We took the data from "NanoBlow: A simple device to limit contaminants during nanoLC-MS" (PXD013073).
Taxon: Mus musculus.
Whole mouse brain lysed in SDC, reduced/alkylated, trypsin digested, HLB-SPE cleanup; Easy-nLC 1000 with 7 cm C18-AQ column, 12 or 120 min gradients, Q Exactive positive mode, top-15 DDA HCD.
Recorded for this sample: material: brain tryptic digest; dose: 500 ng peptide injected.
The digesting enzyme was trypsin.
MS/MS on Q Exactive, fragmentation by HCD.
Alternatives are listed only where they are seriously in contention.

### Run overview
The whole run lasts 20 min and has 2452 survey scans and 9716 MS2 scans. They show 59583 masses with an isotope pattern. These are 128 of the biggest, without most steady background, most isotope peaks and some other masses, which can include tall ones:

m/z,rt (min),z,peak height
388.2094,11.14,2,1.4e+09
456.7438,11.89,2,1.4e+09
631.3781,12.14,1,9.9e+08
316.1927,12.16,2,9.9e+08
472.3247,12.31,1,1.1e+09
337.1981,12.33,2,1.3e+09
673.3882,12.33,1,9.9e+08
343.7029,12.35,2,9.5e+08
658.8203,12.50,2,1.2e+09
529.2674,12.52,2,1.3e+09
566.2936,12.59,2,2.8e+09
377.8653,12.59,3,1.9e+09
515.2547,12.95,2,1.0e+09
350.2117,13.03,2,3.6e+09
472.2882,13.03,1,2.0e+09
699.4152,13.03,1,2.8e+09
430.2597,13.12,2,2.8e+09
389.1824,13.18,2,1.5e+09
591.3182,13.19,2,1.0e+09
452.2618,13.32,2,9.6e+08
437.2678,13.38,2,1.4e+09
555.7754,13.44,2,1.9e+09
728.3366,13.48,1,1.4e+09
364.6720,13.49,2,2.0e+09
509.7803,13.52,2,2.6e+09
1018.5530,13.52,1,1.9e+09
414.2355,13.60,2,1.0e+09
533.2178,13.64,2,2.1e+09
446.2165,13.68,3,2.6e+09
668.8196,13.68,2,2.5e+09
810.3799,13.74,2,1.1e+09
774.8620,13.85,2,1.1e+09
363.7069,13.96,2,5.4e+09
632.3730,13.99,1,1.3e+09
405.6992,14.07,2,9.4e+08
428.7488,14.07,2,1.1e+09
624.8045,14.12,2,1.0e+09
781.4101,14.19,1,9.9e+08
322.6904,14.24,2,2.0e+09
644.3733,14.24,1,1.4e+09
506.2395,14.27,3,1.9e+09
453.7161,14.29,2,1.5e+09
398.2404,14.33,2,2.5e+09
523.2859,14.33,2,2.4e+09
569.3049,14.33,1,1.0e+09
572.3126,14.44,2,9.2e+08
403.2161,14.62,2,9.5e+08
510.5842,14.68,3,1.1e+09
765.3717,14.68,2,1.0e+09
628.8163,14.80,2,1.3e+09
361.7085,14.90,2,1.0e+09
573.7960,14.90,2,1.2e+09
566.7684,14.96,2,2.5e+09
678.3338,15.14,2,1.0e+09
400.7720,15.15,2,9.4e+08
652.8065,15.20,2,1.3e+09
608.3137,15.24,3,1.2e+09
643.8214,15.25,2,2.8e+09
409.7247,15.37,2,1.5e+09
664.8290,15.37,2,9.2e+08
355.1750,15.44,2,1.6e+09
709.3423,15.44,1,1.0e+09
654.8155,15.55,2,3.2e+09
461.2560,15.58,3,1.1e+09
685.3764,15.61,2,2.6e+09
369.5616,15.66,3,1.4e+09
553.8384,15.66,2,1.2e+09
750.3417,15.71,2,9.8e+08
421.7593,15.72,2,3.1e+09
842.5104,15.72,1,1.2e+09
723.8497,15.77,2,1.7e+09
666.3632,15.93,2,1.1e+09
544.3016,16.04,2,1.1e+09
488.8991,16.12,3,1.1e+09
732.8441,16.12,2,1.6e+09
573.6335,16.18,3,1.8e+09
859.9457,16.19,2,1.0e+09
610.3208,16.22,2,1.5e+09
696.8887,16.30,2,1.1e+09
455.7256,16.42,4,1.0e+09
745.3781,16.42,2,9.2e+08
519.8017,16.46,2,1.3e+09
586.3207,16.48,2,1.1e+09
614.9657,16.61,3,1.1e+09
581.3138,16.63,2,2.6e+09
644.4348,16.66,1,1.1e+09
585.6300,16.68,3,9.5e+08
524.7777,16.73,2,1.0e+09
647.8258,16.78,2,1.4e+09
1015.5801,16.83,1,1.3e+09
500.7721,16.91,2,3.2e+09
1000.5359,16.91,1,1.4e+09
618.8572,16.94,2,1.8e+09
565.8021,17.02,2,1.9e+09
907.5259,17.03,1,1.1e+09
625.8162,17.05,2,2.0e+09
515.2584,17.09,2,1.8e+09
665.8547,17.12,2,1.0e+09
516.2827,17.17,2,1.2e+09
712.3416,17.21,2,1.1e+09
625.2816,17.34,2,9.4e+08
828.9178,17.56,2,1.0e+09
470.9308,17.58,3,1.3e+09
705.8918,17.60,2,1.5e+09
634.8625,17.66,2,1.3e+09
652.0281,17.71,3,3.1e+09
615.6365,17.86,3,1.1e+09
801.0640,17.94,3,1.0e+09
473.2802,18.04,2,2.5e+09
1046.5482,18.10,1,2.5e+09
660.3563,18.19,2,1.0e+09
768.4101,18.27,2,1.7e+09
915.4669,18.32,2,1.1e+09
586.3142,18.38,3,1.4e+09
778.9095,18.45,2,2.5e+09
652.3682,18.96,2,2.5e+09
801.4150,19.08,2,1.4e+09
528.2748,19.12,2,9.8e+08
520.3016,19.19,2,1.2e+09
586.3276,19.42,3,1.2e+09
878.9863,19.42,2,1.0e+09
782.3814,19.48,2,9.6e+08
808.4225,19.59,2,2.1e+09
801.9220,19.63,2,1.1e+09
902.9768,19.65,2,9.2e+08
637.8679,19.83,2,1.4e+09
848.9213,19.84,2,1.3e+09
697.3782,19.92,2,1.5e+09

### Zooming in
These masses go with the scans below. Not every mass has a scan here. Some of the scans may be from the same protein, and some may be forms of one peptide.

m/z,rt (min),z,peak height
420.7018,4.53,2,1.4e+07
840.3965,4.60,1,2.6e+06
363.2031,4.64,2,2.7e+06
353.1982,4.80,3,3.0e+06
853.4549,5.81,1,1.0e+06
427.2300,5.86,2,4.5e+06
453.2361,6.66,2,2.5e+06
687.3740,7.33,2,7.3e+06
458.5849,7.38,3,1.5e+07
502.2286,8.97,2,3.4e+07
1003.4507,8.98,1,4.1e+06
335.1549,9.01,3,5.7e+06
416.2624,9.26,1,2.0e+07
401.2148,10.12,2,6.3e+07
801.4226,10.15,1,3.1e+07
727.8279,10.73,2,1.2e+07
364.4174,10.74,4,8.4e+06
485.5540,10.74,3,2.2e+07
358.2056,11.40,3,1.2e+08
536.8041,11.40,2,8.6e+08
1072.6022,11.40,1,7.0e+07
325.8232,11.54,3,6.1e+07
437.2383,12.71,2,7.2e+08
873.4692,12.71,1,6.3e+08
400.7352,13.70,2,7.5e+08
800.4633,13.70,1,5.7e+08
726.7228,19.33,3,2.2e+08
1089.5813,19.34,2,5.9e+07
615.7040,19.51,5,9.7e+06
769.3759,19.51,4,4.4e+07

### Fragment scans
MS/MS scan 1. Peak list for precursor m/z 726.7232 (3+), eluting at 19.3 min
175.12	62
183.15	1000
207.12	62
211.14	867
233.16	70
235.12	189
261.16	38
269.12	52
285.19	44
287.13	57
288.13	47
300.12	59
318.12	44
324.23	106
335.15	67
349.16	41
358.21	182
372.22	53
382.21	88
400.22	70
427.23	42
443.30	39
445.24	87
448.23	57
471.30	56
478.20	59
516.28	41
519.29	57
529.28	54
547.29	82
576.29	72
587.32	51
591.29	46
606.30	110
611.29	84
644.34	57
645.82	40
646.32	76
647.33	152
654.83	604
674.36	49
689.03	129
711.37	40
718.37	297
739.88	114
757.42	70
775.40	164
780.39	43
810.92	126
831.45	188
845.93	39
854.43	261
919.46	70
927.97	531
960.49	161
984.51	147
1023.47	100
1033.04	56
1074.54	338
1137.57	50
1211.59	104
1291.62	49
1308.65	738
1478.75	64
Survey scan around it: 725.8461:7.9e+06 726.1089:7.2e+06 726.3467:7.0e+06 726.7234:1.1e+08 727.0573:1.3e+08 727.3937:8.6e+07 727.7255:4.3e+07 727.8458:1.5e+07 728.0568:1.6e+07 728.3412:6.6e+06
Fragment matches: 175.12 y1 | 183.15 a2 | 207.12 PH-CO internal | 211.14 b2 | 233.16 IF-CO internal | 235.12 PH internal | 261.16 IF internal | 287.13 SAAG internal | 318.12 y2-NH3 | 324.23 b3 | 335.15 y2 | 358.21 PIF internal | 443.30 a4 | 445.24 PIFS internal | 448.23 y3 | 471.30 b4 | 478.20 PHNE internal | 516.28 PIFSA internal | 576.29 y4 | 587.32 PIFSAA internal | 591.29 PHNEI internal | 606.30 y10^2 | 645.82 y11-H2O^2 | 646.32 y11-NH3^2 | 647.33 y5 | 654.83 y11^2 | 674.36 b13^2 | 689.03 y19^3 | 711.37 y12^2 | 718.37 y6 | 739.88 y13^2 | 757.42 b8 | 775.40 y14^2 | 810.92 y15^2 | 831.45 y7 | 854.43 y16^2 | 919.46 y17-NH3^2 | 927.97 y17^2 | 960.49 y8 | 984.51 y18^2 | 1033.04 y19^2 | 1074.54 y9 | 1211.59 y10 | 1291.62 y11-NH3 | 1308.65 y11 | 1478.75 y13
Candidates, best first:
#1 IPIFSAAGLPHNEIAAQIC[Carbamidomethyl]R (prob. 0.99)
From: V-type proton ATPase subunit B, brain isoform (Atp6v1b2, P62814) (or a close relative)

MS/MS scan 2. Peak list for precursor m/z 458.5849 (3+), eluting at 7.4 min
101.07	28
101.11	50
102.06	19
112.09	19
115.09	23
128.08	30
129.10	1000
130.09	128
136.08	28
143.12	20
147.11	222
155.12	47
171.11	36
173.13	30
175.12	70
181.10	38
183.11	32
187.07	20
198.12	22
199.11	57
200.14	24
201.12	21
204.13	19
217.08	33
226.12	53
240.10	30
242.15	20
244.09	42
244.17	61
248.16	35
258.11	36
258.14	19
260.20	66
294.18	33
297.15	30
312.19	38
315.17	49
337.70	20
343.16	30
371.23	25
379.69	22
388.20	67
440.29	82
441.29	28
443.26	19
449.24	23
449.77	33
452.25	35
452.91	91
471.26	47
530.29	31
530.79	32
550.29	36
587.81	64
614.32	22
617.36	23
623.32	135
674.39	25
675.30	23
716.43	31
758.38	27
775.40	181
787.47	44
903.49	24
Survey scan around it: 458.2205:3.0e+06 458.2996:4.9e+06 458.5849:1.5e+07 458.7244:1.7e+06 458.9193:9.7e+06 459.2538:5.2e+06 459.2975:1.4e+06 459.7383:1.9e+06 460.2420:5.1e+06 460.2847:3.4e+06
Fragment matches: 101.07 imm. Q | 101.11 a1 | 129.10 y1-H2O | 130.09 y1-NH3 | 147.11 y1 | 183.11 b2-NH3 | 200.14 b2 | 244.09 ADG internal | 248.16 y2 | 297.15 b3-H2O | 315.17 b3 | 343.16 ADGV internal | 379.69 y7-NH3^2 | 388.20 y7^2 | 443.26 a5 | 449.24 y4 | 452.25 y8^2 | 452.91 p-NH3^3 | 471.26 b5 | 530.29 y10^2 | 530.79 y10^2+i | 550.29 y5 | 587.81 y11^2 | 614.32 b12^2 | 623.32 y12^2 | 758.38 y7-NH3 | 775.40 y7 | 903.49 y8
Candidates, best first:
#1 KADGVKPQTNSTK (prob. 0.99)
From: Calcium/calmodulin-dependent protein kinase type II subunit beta (Camk2b, P28652)

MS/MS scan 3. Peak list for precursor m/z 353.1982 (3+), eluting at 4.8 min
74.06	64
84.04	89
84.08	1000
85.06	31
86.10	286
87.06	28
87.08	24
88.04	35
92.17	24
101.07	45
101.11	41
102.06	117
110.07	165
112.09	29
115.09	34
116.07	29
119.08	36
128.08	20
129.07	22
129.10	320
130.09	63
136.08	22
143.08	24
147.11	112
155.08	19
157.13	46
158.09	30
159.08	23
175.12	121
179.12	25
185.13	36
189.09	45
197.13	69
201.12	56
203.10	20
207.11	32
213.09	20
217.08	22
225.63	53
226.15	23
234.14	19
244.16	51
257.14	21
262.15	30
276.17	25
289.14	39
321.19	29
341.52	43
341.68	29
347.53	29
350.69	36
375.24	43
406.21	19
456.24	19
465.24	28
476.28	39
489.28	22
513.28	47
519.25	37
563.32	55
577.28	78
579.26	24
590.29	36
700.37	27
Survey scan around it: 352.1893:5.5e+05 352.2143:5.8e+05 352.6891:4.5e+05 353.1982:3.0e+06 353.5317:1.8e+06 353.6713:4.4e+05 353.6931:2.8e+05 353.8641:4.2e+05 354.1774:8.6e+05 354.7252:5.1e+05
Fragment matches: 74.06 imm. T | 84.04 imm. Q-NH3 | 84.08 imm. K-NH3 | 86.10 imm. L/I | 101.07 imm. Q | 101.11 a1 | 110.07 imm. H | 112.09 imm. R-NH3 | 158.09 y1-NH3 | 175.12 y1 | 179.12 y3-H2O^2 | 262.15 y2 | 341.68 y6-H2O^2 | 347.53 p-NH3^3 | 350.69 y6^2 | 375.24 y3 | 406.21 y7-NH3^2 | 456.24 y8-H2O^2 | 465.24 y8^2 | 476.28 y4 | 563.32 y5 | 700.37 y6
Candidates, best first:
#1 KTQHSTLSR (prob. 0.99)
From: Syntaxin-1B (Stx1b, P61264) (or a close relative)

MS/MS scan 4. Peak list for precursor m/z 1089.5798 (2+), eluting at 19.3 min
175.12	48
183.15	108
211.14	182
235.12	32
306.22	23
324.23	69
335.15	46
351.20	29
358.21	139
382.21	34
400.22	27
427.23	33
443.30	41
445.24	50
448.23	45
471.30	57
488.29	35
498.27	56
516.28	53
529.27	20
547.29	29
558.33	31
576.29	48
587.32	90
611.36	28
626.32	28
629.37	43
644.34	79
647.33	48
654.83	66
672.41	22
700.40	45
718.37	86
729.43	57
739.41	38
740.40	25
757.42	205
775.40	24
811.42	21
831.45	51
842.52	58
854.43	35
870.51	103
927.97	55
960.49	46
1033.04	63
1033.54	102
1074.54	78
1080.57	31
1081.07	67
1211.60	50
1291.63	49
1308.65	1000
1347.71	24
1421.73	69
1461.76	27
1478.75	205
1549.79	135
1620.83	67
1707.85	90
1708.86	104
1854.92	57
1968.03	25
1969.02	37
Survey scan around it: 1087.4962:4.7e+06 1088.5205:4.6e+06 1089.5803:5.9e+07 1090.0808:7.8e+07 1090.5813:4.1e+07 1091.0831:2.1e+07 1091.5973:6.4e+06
The same neutral mass as scan 1, at another charge and at about the same time. Recurring here: that scan's y10, y11, y11^2, y13, y14^2, y16^2, y17^2 and y19^2.
Fragment matches: 175.12 y1 | 183.15 a2 | 211.14 b2 | 235.12 PH internal | 306.22 b3-H2O | 324.23 b3 | 335.15 y2 | 358.21 PIF internal | 443.30 a4 | 445.24 PIFS internal | 448.23 y3 | 471.30 b4 | 516.28 PIFSA internal | 558.33 b5 | 576.29 y4 | 587.32 PIFSAA internal | 629.37 b6 | 647.33 y5 | 654.83 y11^2 | 672.41 a7 | 700.40 b7 | 718.37 y6 | 729.43 a8 | 739.41 b8-H2O | 757.42 b8 | 775.40 y14^2 | 831.45 y7 | 842.52 a9 | 854.43 y16^2 | 870.51 b9 | 927.97 y17^2 | 960.49 y8 | 1033.04 y19^2 | 1033.54 y19^2+i | 1074.54 y9 | 1080.57 p-H2O^2 | 1081.07 p-NH3^2 | 1211.60 y10 | 1291.63 y11-NH3 | 1308.65 y11 | 1347.71 b13 | 1421.73 y12 | 1478.75 y13 | 1549.79 y14 | 1620.83 y15 | 1707.85 y16 | 1708.86 y16+i | 1854.92 y17
Candidates, best first:
#1 IPIFSAAGLPHNEIAAQIC[Carbamidomethyl]R (prob. 0.99)
From: V-type proton ATPase subunit B, brain isoform (Atp6v1b2, P62814) (or a close relative)

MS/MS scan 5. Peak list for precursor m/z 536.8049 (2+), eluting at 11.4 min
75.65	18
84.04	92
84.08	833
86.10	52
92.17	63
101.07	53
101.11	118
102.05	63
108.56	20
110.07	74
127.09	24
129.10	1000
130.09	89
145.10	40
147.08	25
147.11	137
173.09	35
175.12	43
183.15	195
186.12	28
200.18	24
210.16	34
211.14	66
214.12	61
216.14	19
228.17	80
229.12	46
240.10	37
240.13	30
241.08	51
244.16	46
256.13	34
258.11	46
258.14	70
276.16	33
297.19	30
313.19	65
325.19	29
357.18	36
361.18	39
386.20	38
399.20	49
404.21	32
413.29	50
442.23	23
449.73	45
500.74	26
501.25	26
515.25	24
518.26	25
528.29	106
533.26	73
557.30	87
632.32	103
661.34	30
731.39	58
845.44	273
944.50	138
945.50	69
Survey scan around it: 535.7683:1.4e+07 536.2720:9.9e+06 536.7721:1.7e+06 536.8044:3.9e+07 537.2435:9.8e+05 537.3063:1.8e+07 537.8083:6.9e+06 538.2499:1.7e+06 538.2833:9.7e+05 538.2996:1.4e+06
Fragment matches: 84.04 imm. E-H2O | 84.08 imm. K-NH3 | 101.07 imm. Q | 101.11 a1 | 102.05 imm. E | 129.10 y1-H2O | 130.09 y1-NH3 | 147.11 y1 | 200.18 a2 | 210.16 b2-H2O | 211.14 b2-NH3 | 228.17 b2 | 258.14 y2-H2O | 276.16 y2 | 313.19 VNV internal | 325.19 b3-NH3 | 357.18 VEQ internal | 386.20 y3-H2O | 404.21 y3 | 442.23 NVVE internal | 515.25 y4-H2O | 528.29 p-NH3^2 | 533.26 y4 | 632.32 y5 | 731.39 y6 | 845.44 y7 | 944.50 y8
Candidates, best first:
#1 KVNVVEQEK (prob. 0.99)
From: Alpha-enolase (Eno1, P17182)

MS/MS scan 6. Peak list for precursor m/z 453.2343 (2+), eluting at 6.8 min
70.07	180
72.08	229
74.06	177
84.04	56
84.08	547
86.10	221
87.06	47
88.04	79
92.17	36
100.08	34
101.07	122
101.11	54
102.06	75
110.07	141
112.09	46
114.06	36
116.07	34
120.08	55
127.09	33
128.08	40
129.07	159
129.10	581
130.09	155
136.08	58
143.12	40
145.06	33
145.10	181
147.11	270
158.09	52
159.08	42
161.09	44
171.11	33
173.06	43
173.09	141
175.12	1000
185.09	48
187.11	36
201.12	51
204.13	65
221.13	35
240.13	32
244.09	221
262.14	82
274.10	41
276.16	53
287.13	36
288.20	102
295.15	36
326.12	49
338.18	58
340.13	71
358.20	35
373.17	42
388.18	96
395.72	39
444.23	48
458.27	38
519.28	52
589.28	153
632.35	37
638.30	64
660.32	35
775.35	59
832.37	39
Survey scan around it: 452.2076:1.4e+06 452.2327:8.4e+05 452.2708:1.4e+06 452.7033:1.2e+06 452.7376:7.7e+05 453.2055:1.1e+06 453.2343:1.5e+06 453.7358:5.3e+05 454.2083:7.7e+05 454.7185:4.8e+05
Fragment matches: 74.06 imm. T | 84.04 imm. E-H2O | 84.08 imm. K-NH3 | 86.10 imm. L/I | 88.04 a1 | 101.11 imm. K | 102.06 imm. E | 129.10 y1-H2O | 130.09 y1-NH3 | 145.06 a2 | 147.11 y1 | 173.06 b2 | 262.14 y2 | 274.10 b3 | 358.20 y6-H2O^2 | 373.17 y3-H2O | 395.72 y7^2 | 444.23 p-H2O^2 | 519.28 y4 | 632.35 y5
Candidates, best first:
#1 DGTLKEDK (prob. 0.99)
From: Microtubule-associated protein 1A (Map1a, Q9QYR6)

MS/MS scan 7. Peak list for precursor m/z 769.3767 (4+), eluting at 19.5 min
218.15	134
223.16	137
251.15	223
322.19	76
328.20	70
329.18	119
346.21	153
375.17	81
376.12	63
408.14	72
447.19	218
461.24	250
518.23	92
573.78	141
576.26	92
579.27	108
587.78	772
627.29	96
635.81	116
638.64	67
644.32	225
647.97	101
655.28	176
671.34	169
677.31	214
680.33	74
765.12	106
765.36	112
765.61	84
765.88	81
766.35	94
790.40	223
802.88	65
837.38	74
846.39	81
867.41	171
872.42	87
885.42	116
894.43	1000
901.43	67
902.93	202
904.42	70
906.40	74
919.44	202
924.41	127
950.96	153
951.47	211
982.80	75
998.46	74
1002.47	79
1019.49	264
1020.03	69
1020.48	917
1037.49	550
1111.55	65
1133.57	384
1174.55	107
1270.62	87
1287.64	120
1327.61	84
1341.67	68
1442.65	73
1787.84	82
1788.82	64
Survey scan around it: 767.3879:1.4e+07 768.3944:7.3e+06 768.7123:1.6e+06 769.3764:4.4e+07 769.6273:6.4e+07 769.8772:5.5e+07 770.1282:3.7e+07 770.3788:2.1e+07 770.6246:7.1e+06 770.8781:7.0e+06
Fragment matches: 218.15 y2 | 223.16 LH-CO internal | 251.15 LH internal | 322.19 AHL internal | 328.20 y3-H2O | 329.18 y3-NH3 | 346.21 y3 | 375.17 b3 | 376.12 MDE internal | 408.14 DEY internal | 447.19 PSFD internal | 461.24 y4 | 518.23 PSFDA internal | 576.26 y5 | 579.27 b10-NH3^2 | 587.78 b10^2 | 635.81 y11^2 | 644.32 b11^2 | 647.97 b17^3 | 655.28 PSFDAH internal | 671.34 y12^2 | 677.31 y6 | 765.12 p-NH3^4 | 766.35 b6 | 790.40 y7 | 837.38 b7 | 867.41 b15^2 | 885.42 y16-H2O^2 | 894.43 y16^2 | 901.43 y8-H2O | 902.93 b16^2 | 906.40 b8-H2O | 919.44 y8 | 924.41 b8 | 950.96 y17^2 | 951.47 y17^2+i | 982.80 y26^3 | 1002.47 y9-H2O | 1019.49 y18^2 | 1020.48 y9 | 1037.49 b9 | 1133.57 y10 | 1174.55 b10 | 1270.62 y11 | 1287.64 b11 | 1341.67 y12 | 1787.84 y16
Candidates, best first:
#1 KMDEYVASLHLPSFDAHLTELTDDQAK (prob. 0.99)
From: S-adenosylhomocysteine hydrolase-like protein 1 (Ahcyl1, Q80SW1)

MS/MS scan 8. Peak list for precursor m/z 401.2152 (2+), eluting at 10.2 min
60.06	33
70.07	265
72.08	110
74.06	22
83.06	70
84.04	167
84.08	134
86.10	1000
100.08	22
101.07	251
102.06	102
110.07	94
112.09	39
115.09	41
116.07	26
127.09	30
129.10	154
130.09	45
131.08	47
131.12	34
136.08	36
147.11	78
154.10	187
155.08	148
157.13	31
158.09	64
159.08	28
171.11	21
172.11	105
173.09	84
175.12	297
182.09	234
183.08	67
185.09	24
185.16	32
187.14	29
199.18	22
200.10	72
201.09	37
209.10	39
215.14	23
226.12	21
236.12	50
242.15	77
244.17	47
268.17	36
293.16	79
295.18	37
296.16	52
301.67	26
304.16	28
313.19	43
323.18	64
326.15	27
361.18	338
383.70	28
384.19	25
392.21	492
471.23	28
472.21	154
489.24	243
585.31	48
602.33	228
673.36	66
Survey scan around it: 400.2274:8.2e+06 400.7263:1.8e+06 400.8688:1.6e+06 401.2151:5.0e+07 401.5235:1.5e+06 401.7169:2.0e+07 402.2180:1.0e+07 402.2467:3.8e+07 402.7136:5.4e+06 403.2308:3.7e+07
Fragment matches: 84.04 imm. E-H2O | 86.10 imm. L/I | 101.07 a1 | 102.06 imm. E | 112.09 imm. R-NH3 | 158.09 y1-NH3 | 172.11 a2 | 175.12 y1 | 182.09 b2-H2O | 183.08 b2-NH3 | 200.10 b2 | 236.12 y4-H2O^2 | 242.15 LQ internal | 295.18 b3-H2O | 296.16 b3-NH3 | 301.67 y5^2 | 304.16 y2 | 313.19 b3 | 361.18 y3 | 392.21 p-H2O^2 | 471.23 y4-H2O | 472.21 y4-NH3 | 489.24 y4 | 602.33 y5 | 673.36 y6
Candidates, best first:
#1 QALQGER (prob. 0.99)
From: Neurofilament light polypeptide (Nefl, P08551)

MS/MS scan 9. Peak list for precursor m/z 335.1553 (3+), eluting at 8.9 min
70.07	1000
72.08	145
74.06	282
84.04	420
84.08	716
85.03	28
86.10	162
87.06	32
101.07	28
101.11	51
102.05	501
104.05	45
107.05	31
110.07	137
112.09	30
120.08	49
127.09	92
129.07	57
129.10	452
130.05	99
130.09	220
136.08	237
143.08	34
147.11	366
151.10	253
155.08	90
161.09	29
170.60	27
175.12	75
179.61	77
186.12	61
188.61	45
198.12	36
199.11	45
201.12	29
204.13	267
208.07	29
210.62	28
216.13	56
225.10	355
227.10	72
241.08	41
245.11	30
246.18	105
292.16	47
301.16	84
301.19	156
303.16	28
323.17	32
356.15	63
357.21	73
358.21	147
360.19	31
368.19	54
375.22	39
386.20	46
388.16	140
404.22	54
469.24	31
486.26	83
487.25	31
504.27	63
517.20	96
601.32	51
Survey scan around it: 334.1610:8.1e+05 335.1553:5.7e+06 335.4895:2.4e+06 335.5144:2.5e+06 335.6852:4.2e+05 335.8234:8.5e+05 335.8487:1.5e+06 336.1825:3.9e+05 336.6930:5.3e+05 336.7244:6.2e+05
Fragment matches: 70.07 imm. P | 74.06 y1^2 | 84.04 imm. E-H2O | 84.08 imm. K-NH3 | 101.11 imm. K | 102.05 imm. E | 110.07 imm. H | 127.09 GP-CO internal | 129.10 y1-H2O | 130.09 y1-NH3 | 136.08 imm. Y | 147.11 y1 | 151.10 y3^2 | 155.08 GP internal | 179.61 y4^2 | 186.12 y2-H2O | 204.13 y2 | 225.10 b2 | 301.19 y3 | 358.21 y4 | 388.16 b3 | 469.24 y5-H2O | 487.25 y5 | 517.20 b4
Candidates, best first:
#1 SHYEEGPGK (prob. 0.99)
From: Cytochrome c oxidase subunit 7C, mitochondrial (Cox7c, P17665)

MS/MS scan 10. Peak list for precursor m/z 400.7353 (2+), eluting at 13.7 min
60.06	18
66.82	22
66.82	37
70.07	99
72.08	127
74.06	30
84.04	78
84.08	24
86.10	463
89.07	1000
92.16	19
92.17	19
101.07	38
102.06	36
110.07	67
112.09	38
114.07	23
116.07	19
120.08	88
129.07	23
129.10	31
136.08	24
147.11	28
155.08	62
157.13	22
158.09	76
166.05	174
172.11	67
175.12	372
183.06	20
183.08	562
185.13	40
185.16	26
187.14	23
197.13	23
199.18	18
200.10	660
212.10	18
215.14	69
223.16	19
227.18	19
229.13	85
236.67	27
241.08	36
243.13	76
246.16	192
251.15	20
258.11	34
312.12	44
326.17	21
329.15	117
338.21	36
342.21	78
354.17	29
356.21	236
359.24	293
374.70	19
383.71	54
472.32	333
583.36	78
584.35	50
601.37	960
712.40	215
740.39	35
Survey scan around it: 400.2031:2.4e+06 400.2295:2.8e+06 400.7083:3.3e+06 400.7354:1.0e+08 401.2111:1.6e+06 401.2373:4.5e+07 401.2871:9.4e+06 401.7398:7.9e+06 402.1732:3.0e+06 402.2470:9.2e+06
Fragment matches: 84.04 imm. E-H2O | 86.10 imm. L/I | 101.07 imm. Q | 102.06 imm. E | 112.09 imm. R-NH3 | 157.13 LA-CO internal | 158.09 y1-NH3 | 172.11 a2 | 175.12 y1 | 183.08 b2-NH3 | 185.13 LA internal | 199.18 IL-CO internal | 200.10 b2 | 215.14 EI-CO internal | 227.18 IL internal | 229.13 y2-NH3 | 236.67 y4^2 | 243.13 EI internal | 246.16 y2 | 258.11 QE internal | 312.12 b3-NH3 | 329.15 b3 | 342.21 y3-NH3 | 356.21 y6-H2O^2 | 359.24 y3 | 472.32 y4 | 583.36 y5-H2O | 601.37 y5 | 712.40 y6-NH3
Candidates, best first:
#1 AQEILAR (prob. 0.99)
From: Sodium/potassium-transporting ATPase subunit alpha-3 (Atp1a3, Q6PIC6)

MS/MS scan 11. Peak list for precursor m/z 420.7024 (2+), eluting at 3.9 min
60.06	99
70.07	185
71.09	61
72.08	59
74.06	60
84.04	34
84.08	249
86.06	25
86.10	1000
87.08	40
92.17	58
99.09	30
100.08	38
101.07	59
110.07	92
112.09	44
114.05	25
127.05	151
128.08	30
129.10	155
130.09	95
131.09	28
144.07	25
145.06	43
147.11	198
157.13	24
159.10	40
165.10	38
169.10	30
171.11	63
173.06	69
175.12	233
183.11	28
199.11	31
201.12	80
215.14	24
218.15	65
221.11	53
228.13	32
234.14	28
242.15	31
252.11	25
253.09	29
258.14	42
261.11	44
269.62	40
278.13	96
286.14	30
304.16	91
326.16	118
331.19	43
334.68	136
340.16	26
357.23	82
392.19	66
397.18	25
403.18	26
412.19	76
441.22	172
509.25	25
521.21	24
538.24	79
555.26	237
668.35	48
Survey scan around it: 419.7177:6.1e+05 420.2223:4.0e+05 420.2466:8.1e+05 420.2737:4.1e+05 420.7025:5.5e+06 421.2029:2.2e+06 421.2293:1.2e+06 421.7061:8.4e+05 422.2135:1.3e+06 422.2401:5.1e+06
Fragment matches: 84.04 imm. E-H2O | 86.10 imm. L/I | 110.07 imm. H | 112.09 imm. R-NH3 | 145.06 a2 | 173.06 b2 | 175.12 y1 | 228.13 IN internal | 252.11 NH internal | 258.14 a3 | 269.62 y4-NH3^2 | 278.13 y4^2 | 286.14 b3 | 304.16 y2 | 326.16 y5-NH3^2 | 334.68 y5^2 | 392.19 y6^2 | 412.19 p-NH3^2 | 441.22 y3 | 538.24 y4-NH3 | 555.26 y4 | 668.35 y5
Candidates, best first:
#1 GDINHER (prob. 0.99)
From: Sodium/potassium-transporting ATPase subunit beta-1 (Atp1b1, P14094)

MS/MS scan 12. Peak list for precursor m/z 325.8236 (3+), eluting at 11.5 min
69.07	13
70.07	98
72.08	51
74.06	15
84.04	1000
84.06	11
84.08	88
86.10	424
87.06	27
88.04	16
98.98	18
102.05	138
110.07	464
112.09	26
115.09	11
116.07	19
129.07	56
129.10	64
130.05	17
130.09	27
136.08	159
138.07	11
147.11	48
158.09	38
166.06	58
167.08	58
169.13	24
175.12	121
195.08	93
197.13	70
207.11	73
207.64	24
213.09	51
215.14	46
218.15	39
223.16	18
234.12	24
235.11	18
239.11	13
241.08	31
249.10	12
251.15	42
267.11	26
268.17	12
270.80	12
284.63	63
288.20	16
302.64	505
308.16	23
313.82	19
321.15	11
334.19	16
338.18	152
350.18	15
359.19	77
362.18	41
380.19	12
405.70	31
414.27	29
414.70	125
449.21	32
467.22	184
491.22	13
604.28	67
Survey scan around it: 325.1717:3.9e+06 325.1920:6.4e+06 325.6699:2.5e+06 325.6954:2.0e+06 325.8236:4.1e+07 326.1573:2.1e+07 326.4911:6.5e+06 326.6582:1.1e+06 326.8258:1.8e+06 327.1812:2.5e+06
Fragment matches: 84.04 imm. E-H2O | 86.10 imm. L/I | 102.05 a1 | 110.07 imm. H | 112.09 imm. R-NH3 | 136.08 imm. Y | 158.09 y1-NH3 | 175.12 y1 | 223.16 IH-CO internal | 239.11 HE-CO internal | 241.08 b2-H2O | 249.10 HE-H2O internal | 251.15 IH internal | 267.11 HE internal | 302.64 y4^2 | 321.15 y2-NH3 | 338.18 y2 | 350.18 y5-H2O^2 | 359.19 y5^2 | 362.18 EIH-H2O internal | 380.19 EIH internal | 414.70 y6-H2O^2 | 449.21 y3-H2O | 467.22 y3 | 491.22 b4-H2O | 604.28 y4
Candidates, best first:
#1 EEIHEYR (prob. 0.99)
From: Alpha-internexin (Ina, P46660)

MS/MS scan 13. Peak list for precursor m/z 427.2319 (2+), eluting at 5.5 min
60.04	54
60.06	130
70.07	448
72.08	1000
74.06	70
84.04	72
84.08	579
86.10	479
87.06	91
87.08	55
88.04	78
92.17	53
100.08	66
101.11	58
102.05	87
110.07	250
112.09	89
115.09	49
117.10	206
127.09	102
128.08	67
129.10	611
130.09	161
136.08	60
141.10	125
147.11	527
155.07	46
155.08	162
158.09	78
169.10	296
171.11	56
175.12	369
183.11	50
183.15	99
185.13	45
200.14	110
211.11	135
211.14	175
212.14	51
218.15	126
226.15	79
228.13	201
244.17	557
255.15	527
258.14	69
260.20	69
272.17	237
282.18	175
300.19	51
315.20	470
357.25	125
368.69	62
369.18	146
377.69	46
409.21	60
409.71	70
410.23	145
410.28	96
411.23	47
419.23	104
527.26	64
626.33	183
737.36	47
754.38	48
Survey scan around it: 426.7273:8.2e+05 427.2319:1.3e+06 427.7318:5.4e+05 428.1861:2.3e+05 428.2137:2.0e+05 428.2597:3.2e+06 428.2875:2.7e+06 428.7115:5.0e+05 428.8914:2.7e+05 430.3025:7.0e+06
Fragment matches: 72.08 imm. V | 84.04 imm. E-H2O | 84.08 imm. K-NH3 | 87.06 imm. N | 101.11 imm. K | 102.05 imm. E | 110.07 imm. H | 129.10 y1-H2O | 130.09 y1-NH3 | 147.11 y1 | 200.14 a2 | 211.11 b2-NH3 | 228.13 b2 | 258.14 y2-H2O | 368.69 y6-H2O^2 | 369.18 y6-NH3^2 | 377.69 y6^2 | 527.26 y4 | 626.33 y5 | 737.36 y6-NH3 | 754.38 y6
Candidates, best first:
#1 VQVNHEK (prob. 0.98)
From: Hexokinase-1 (Hk1, P17710)

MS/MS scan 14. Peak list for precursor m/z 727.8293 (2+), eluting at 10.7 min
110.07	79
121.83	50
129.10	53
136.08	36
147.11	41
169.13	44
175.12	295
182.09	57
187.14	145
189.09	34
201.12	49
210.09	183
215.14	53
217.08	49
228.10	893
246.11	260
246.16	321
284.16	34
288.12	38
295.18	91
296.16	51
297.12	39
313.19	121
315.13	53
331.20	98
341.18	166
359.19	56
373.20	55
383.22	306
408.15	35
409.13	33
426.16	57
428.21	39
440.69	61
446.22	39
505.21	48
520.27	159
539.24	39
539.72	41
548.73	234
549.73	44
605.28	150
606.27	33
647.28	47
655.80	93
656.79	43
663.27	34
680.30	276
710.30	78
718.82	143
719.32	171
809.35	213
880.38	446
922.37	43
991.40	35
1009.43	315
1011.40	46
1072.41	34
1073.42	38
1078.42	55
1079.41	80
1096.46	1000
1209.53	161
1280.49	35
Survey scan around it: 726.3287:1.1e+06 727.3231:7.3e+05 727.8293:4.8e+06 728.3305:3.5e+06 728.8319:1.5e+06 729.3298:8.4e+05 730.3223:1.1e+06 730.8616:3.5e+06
Fragment matches: 110.07 imm. H | 175.12 y1 | 187.14 TI-CO internal | 189.09 ST internal | 201.12 IS internal | 215.14 TI internal | 217.08 SE internal | 228.10 b3-H2O | 246.11 b3 | 246.16 y2 | 288.12 SEA internal | 331.20 a4 | 341.18 b4-H2O | 359.19 b4 | 383.22 y3 | 428.21 b5-H2O | 446.22 b5 | 505.21 y8^2 | 520.27 y4 | 548.73 y9^2 | 605.28 y10^2 | 647.28 y11-NH3^2 | 655.80 y11^2 | 680.30 y5 | 718.82 p-H2O^2 | 719.32 p-H2O^2+i | 809.35 y6 | 880.38 y7 | 1009.43 y8 | 1096.46 y9
Candidates, best first:
#1 GSTISEAEC[Carbamidomethyl]HHAR (prob. 0.99)
From: PHD finger protein 24 (Phf24, Q80TL4)

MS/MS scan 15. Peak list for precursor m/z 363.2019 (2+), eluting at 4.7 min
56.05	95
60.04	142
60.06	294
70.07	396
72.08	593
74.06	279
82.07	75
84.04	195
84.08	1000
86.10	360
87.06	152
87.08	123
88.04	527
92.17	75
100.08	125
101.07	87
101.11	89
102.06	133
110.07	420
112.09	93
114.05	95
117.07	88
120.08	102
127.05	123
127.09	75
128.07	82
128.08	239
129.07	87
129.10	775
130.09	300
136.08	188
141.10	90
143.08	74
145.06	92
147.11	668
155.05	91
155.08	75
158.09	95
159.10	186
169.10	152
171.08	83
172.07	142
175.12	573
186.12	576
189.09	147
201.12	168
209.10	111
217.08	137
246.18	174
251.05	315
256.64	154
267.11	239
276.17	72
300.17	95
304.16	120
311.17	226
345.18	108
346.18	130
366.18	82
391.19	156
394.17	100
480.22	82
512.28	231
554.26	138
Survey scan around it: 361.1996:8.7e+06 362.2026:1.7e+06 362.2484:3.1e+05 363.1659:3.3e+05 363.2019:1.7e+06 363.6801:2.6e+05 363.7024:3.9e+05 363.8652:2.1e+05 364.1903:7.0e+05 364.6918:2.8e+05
Fragment matches: -
Candidates, best first: unassigned

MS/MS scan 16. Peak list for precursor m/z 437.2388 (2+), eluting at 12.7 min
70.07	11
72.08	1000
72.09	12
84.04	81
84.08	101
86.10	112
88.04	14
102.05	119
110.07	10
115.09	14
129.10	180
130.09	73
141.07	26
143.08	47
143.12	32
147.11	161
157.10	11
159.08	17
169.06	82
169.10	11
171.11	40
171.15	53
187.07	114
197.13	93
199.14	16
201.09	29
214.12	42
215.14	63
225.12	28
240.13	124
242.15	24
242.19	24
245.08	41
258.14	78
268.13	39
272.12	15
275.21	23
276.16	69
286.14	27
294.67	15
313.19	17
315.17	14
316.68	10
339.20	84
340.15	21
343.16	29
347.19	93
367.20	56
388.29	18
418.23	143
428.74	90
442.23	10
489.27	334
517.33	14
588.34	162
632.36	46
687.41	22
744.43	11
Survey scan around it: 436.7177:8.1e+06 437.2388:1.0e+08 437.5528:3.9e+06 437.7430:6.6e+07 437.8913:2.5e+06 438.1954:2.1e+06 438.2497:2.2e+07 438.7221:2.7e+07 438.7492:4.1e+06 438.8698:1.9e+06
Fragment matches: 72.08 imm. V | 84.04 imm. E-H2O | 84.08 imm. K-NH3 | 102.05 a1 | 115.09 AA-CO internal | 129.10 y1-H2O | 130.09 y1-NH3 | 143.08 AA internal | 143.12 VA-CO internal | 147.11 y1 | 157.10 GV internal | 159.08 a2 | 169.06 b2-H2O | 171.11 VA internal | 171.15 VV-CO internal | 187.07 b2 | 199.14 VV internal | 201.09 AE internal | 214.12 AAA internal | 242.15 VAA internal | 258.14 a3 | 268.13 b3-H2O | 272.12 AAE internal | 276.16 y2 | 286.14 b3 | 294.67 y6^2 | 313.19 VAAA internal | 343.16 AAAE internal | 347.19 y3 | 367.20 b4-H2O | 418.23 y4 | 489.27 y5 | 588.34 y6 | 687.41 y7 | 744.43 y8
Candidates, best first:
#1 EGVVAAAEK (prob. 0.99)
From: Alpha-synuclein (Snca, O55042) (or a close relative)

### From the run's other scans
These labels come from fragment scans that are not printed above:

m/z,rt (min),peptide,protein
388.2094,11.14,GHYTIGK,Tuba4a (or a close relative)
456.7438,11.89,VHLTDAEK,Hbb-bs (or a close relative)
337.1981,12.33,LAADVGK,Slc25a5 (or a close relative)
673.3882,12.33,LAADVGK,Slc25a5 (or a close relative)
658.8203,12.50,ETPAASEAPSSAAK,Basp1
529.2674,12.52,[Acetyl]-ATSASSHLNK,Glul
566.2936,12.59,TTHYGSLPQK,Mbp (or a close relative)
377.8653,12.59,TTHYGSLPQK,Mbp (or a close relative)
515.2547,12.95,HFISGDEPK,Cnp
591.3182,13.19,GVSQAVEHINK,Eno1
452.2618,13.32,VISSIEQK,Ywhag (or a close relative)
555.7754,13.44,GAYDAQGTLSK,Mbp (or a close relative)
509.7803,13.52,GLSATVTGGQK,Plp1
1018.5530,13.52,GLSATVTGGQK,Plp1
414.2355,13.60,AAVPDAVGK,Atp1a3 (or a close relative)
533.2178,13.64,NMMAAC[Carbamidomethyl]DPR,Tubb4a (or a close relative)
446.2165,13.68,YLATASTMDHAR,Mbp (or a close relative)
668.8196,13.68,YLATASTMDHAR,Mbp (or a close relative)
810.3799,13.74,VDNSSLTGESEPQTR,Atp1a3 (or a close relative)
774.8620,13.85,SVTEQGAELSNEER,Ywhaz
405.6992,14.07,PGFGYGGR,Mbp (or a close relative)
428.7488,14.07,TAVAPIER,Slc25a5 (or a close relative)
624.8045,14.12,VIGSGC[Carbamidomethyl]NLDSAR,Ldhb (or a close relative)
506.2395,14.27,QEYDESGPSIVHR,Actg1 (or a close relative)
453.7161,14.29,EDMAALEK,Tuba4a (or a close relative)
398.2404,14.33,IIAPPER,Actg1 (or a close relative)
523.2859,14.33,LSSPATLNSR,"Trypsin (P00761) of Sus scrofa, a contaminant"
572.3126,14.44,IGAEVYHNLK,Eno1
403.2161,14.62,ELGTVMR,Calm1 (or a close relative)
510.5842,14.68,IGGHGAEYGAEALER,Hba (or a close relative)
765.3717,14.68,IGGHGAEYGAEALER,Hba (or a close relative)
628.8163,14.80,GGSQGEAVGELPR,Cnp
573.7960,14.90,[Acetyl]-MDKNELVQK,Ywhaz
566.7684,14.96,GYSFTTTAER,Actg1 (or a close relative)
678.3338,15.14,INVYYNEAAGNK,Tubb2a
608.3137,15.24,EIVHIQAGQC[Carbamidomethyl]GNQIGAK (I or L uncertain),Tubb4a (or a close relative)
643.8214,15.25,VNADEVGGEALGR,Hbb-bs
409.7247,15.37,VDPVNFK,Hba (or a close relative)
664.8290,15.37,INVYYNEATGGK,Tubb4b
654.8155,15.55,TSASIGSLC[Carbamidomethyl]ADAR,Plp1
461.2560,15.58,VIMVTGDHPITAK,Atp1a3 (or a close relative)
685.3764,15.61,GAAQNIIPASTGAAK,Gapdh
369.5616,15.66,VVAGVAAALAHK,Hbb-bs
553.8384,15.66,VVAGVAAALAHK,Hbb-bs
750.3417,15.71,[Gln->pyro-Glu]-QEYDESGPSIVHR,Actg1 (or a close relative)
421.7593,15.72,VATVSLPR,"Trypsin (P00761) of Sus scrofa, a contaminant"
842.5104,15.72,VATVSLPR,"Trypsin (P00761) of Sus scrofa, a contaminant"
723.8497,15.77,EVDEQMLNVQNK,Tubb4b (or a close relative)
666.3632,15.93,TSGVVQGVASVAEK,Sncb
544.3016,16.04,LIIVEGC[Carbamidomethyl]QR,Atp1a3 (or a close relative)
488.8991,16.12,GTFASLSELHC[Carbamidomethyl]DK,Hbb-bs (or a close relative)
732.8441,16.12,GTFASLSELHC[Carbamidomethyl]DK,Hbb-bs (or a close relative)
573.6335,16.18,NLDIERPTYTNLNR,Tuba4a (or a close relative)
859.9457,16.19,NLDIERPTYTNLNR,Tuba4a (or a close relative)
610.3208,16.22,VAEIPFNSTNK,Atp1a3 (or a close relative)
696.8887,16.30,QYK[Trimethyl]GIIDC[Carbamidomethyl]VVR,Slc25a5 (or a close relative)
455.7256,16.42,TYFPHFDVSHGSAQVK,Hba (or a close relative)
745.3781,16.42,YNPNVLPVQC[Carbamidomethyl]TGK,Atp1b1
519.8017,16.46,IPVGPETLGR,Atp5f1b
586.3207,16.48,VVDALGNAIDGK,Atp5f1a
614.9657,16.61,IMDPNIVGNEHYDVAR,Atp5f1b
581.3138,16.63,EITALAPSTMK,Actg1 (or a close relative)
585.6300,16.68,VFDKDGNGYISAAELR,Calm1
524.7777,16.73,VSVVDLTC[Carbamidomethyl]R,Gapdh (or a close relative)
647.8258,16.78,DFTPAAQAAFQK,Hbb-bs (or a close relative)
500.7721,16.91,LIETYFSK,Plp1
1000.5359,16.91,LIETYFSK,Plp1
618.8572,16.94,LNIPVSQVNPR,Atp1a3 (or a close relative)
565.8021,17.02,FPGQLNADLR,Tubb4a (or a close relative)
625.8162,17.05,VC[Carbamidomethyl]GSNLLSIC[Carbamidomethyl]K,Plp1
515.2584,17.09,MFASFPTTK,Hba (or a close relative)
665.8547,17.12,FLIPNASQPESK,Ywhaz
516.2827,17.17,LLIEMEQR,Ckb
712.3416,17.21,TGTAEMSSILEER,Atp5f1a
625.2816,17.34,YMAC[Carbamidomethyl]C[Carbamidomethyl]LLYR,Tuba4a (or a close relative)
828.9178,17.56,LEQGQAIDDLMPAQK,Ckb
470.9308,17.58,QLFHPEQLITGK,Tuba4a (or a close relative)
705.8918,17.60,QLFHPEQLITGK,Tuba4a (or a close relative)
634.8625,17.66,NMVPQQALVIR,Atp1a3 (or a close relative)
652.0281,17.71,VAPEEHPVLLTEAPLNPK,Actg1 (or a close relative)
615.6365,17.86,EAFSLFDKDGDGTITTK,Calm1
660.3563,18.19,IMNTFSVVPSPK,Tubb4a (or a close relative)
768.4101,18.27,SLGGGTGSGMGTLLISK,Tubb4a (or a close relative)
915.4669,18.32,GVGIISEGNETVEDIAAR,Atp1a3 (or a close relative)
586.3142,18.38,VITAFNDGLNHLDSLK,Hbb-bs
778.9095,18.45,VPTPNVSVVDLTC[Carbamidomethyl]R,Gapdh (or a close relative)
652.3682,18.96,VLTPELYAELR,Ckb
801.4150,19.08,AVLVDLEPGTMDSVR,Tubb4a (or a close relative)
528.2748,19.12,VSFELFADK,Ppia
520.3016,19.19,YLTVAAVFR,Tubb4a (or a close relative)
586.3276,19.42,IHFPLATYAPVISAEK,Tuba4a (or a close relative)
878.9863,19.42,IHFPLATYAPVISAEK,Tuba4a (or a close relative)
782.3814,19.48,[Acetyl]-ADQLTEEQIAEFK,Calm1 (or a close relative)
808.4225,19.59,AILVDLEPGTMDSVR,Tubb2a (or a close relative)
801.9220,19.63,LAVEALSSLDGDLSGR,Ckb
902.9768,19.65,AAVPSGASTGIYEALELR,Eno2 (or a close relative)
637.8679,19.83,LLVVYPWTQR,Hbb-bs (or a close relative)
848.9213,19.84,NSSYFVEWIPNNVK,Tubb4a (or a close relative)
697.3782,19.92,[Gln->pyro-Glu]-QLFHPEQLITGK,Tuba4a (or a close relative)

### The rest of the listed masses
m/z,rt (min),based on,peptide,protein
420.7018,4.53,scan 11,GDINHER,Atp1b1
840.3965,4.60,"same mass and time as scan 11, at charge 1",GDINHER,Atp1b1
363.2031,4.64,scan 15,unassigned,-
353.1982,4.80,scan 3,KTQHSTLSR,Stx1b (or a close relative)
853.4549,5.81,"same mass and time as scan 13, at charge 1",VQVNHEK,Hk1
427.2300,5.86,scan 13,VQVNHEK,Hk1
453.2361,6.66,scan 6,DGTLKEDK,Map1a
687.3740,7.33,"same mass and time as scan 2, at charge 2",KADGVKPQTNSTK,Camk2b
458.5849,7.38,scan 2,KADGVKPQTNSTK,Camk2b
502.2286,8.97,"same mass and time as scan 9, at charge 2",SHYEEGPGK,Cox7c
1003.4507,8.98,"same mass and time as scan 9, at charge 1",SHYEEGPGK,Cox7c
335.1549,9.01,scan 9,SHYEEGPGK,Cox7c
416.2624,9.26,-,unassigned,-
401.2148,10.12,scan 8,QALQGER,Nefl
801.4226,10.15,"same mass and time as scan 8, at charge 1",QALQGER,Nefl
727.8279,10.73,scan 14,GSTISEAEC[Carbamidomethyl]HHAR,Phf24
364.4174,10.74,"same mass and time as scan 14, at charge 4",GSTISEAEC[Carbamidomethyl]HHAR,Phf24
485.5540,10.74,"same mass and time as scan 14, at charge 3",GSTISEAEC[Carbamidomethyl]HHAR,Phf24
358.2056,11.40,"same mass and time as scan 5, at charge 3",KVNVVEQEK,Eno1
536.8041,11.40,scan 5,KVNVVEQEK,Eno1
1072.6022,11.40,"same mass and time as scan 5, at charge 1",KVNVVEQEK,Eno1
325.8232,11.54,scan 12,EEIHEYR,Ina
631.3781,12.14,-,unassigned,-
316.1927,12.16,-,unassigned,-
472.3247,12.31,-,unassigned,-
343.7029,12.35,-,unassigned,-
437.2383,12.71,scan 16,EGVVAAAEK,Snca (or a close relative)
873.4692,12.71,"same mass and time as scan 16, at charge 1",EGVVAAAEK,Snca (or a close relative)
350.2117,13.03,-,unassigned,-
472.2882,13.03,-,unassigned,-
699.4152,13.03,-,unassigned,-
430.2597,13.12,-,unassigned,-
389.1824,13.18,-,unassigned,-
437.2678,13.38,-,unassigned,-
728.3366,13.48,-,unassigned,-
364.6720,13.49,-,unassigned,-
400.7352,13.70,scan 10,AQEILAR,Atp1a3
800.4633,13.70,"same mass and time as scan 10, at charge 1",AQEILAR,Atp1a3
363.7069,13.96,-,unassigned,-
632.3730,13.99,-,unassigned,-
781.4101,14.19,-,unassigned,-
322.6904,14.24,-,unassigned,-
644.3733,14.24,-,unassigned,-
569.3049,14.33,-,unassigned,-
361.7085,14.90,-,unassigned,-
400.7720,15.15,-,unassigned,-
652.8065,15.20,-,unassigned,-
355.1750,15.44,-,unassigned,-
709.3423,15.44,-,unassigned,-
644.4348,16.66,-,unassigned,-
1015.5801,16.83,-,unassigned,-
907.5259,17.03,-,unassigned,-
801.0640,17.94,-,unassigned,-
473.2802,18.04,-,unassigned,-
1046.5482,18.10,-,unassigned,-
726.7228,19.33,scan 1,IPIFSAAGLPHNEIAAQIC[Carbamidomethyl]R,Atp6v1b2 (or a close relative)
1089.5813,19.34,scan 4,IPIFSAAGLPHNEIAAQIC[Carbamidomethyl]R,Atp6v1b2 (or a close relative)
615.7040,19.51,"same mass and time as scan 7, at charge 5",KMDEYVASLHLPSFDAHLTELTDDQAK,Ahcyl1
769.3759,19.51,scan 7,KMDEYVASLHLPSFDAHLTELTDDQAK,Ahcyl1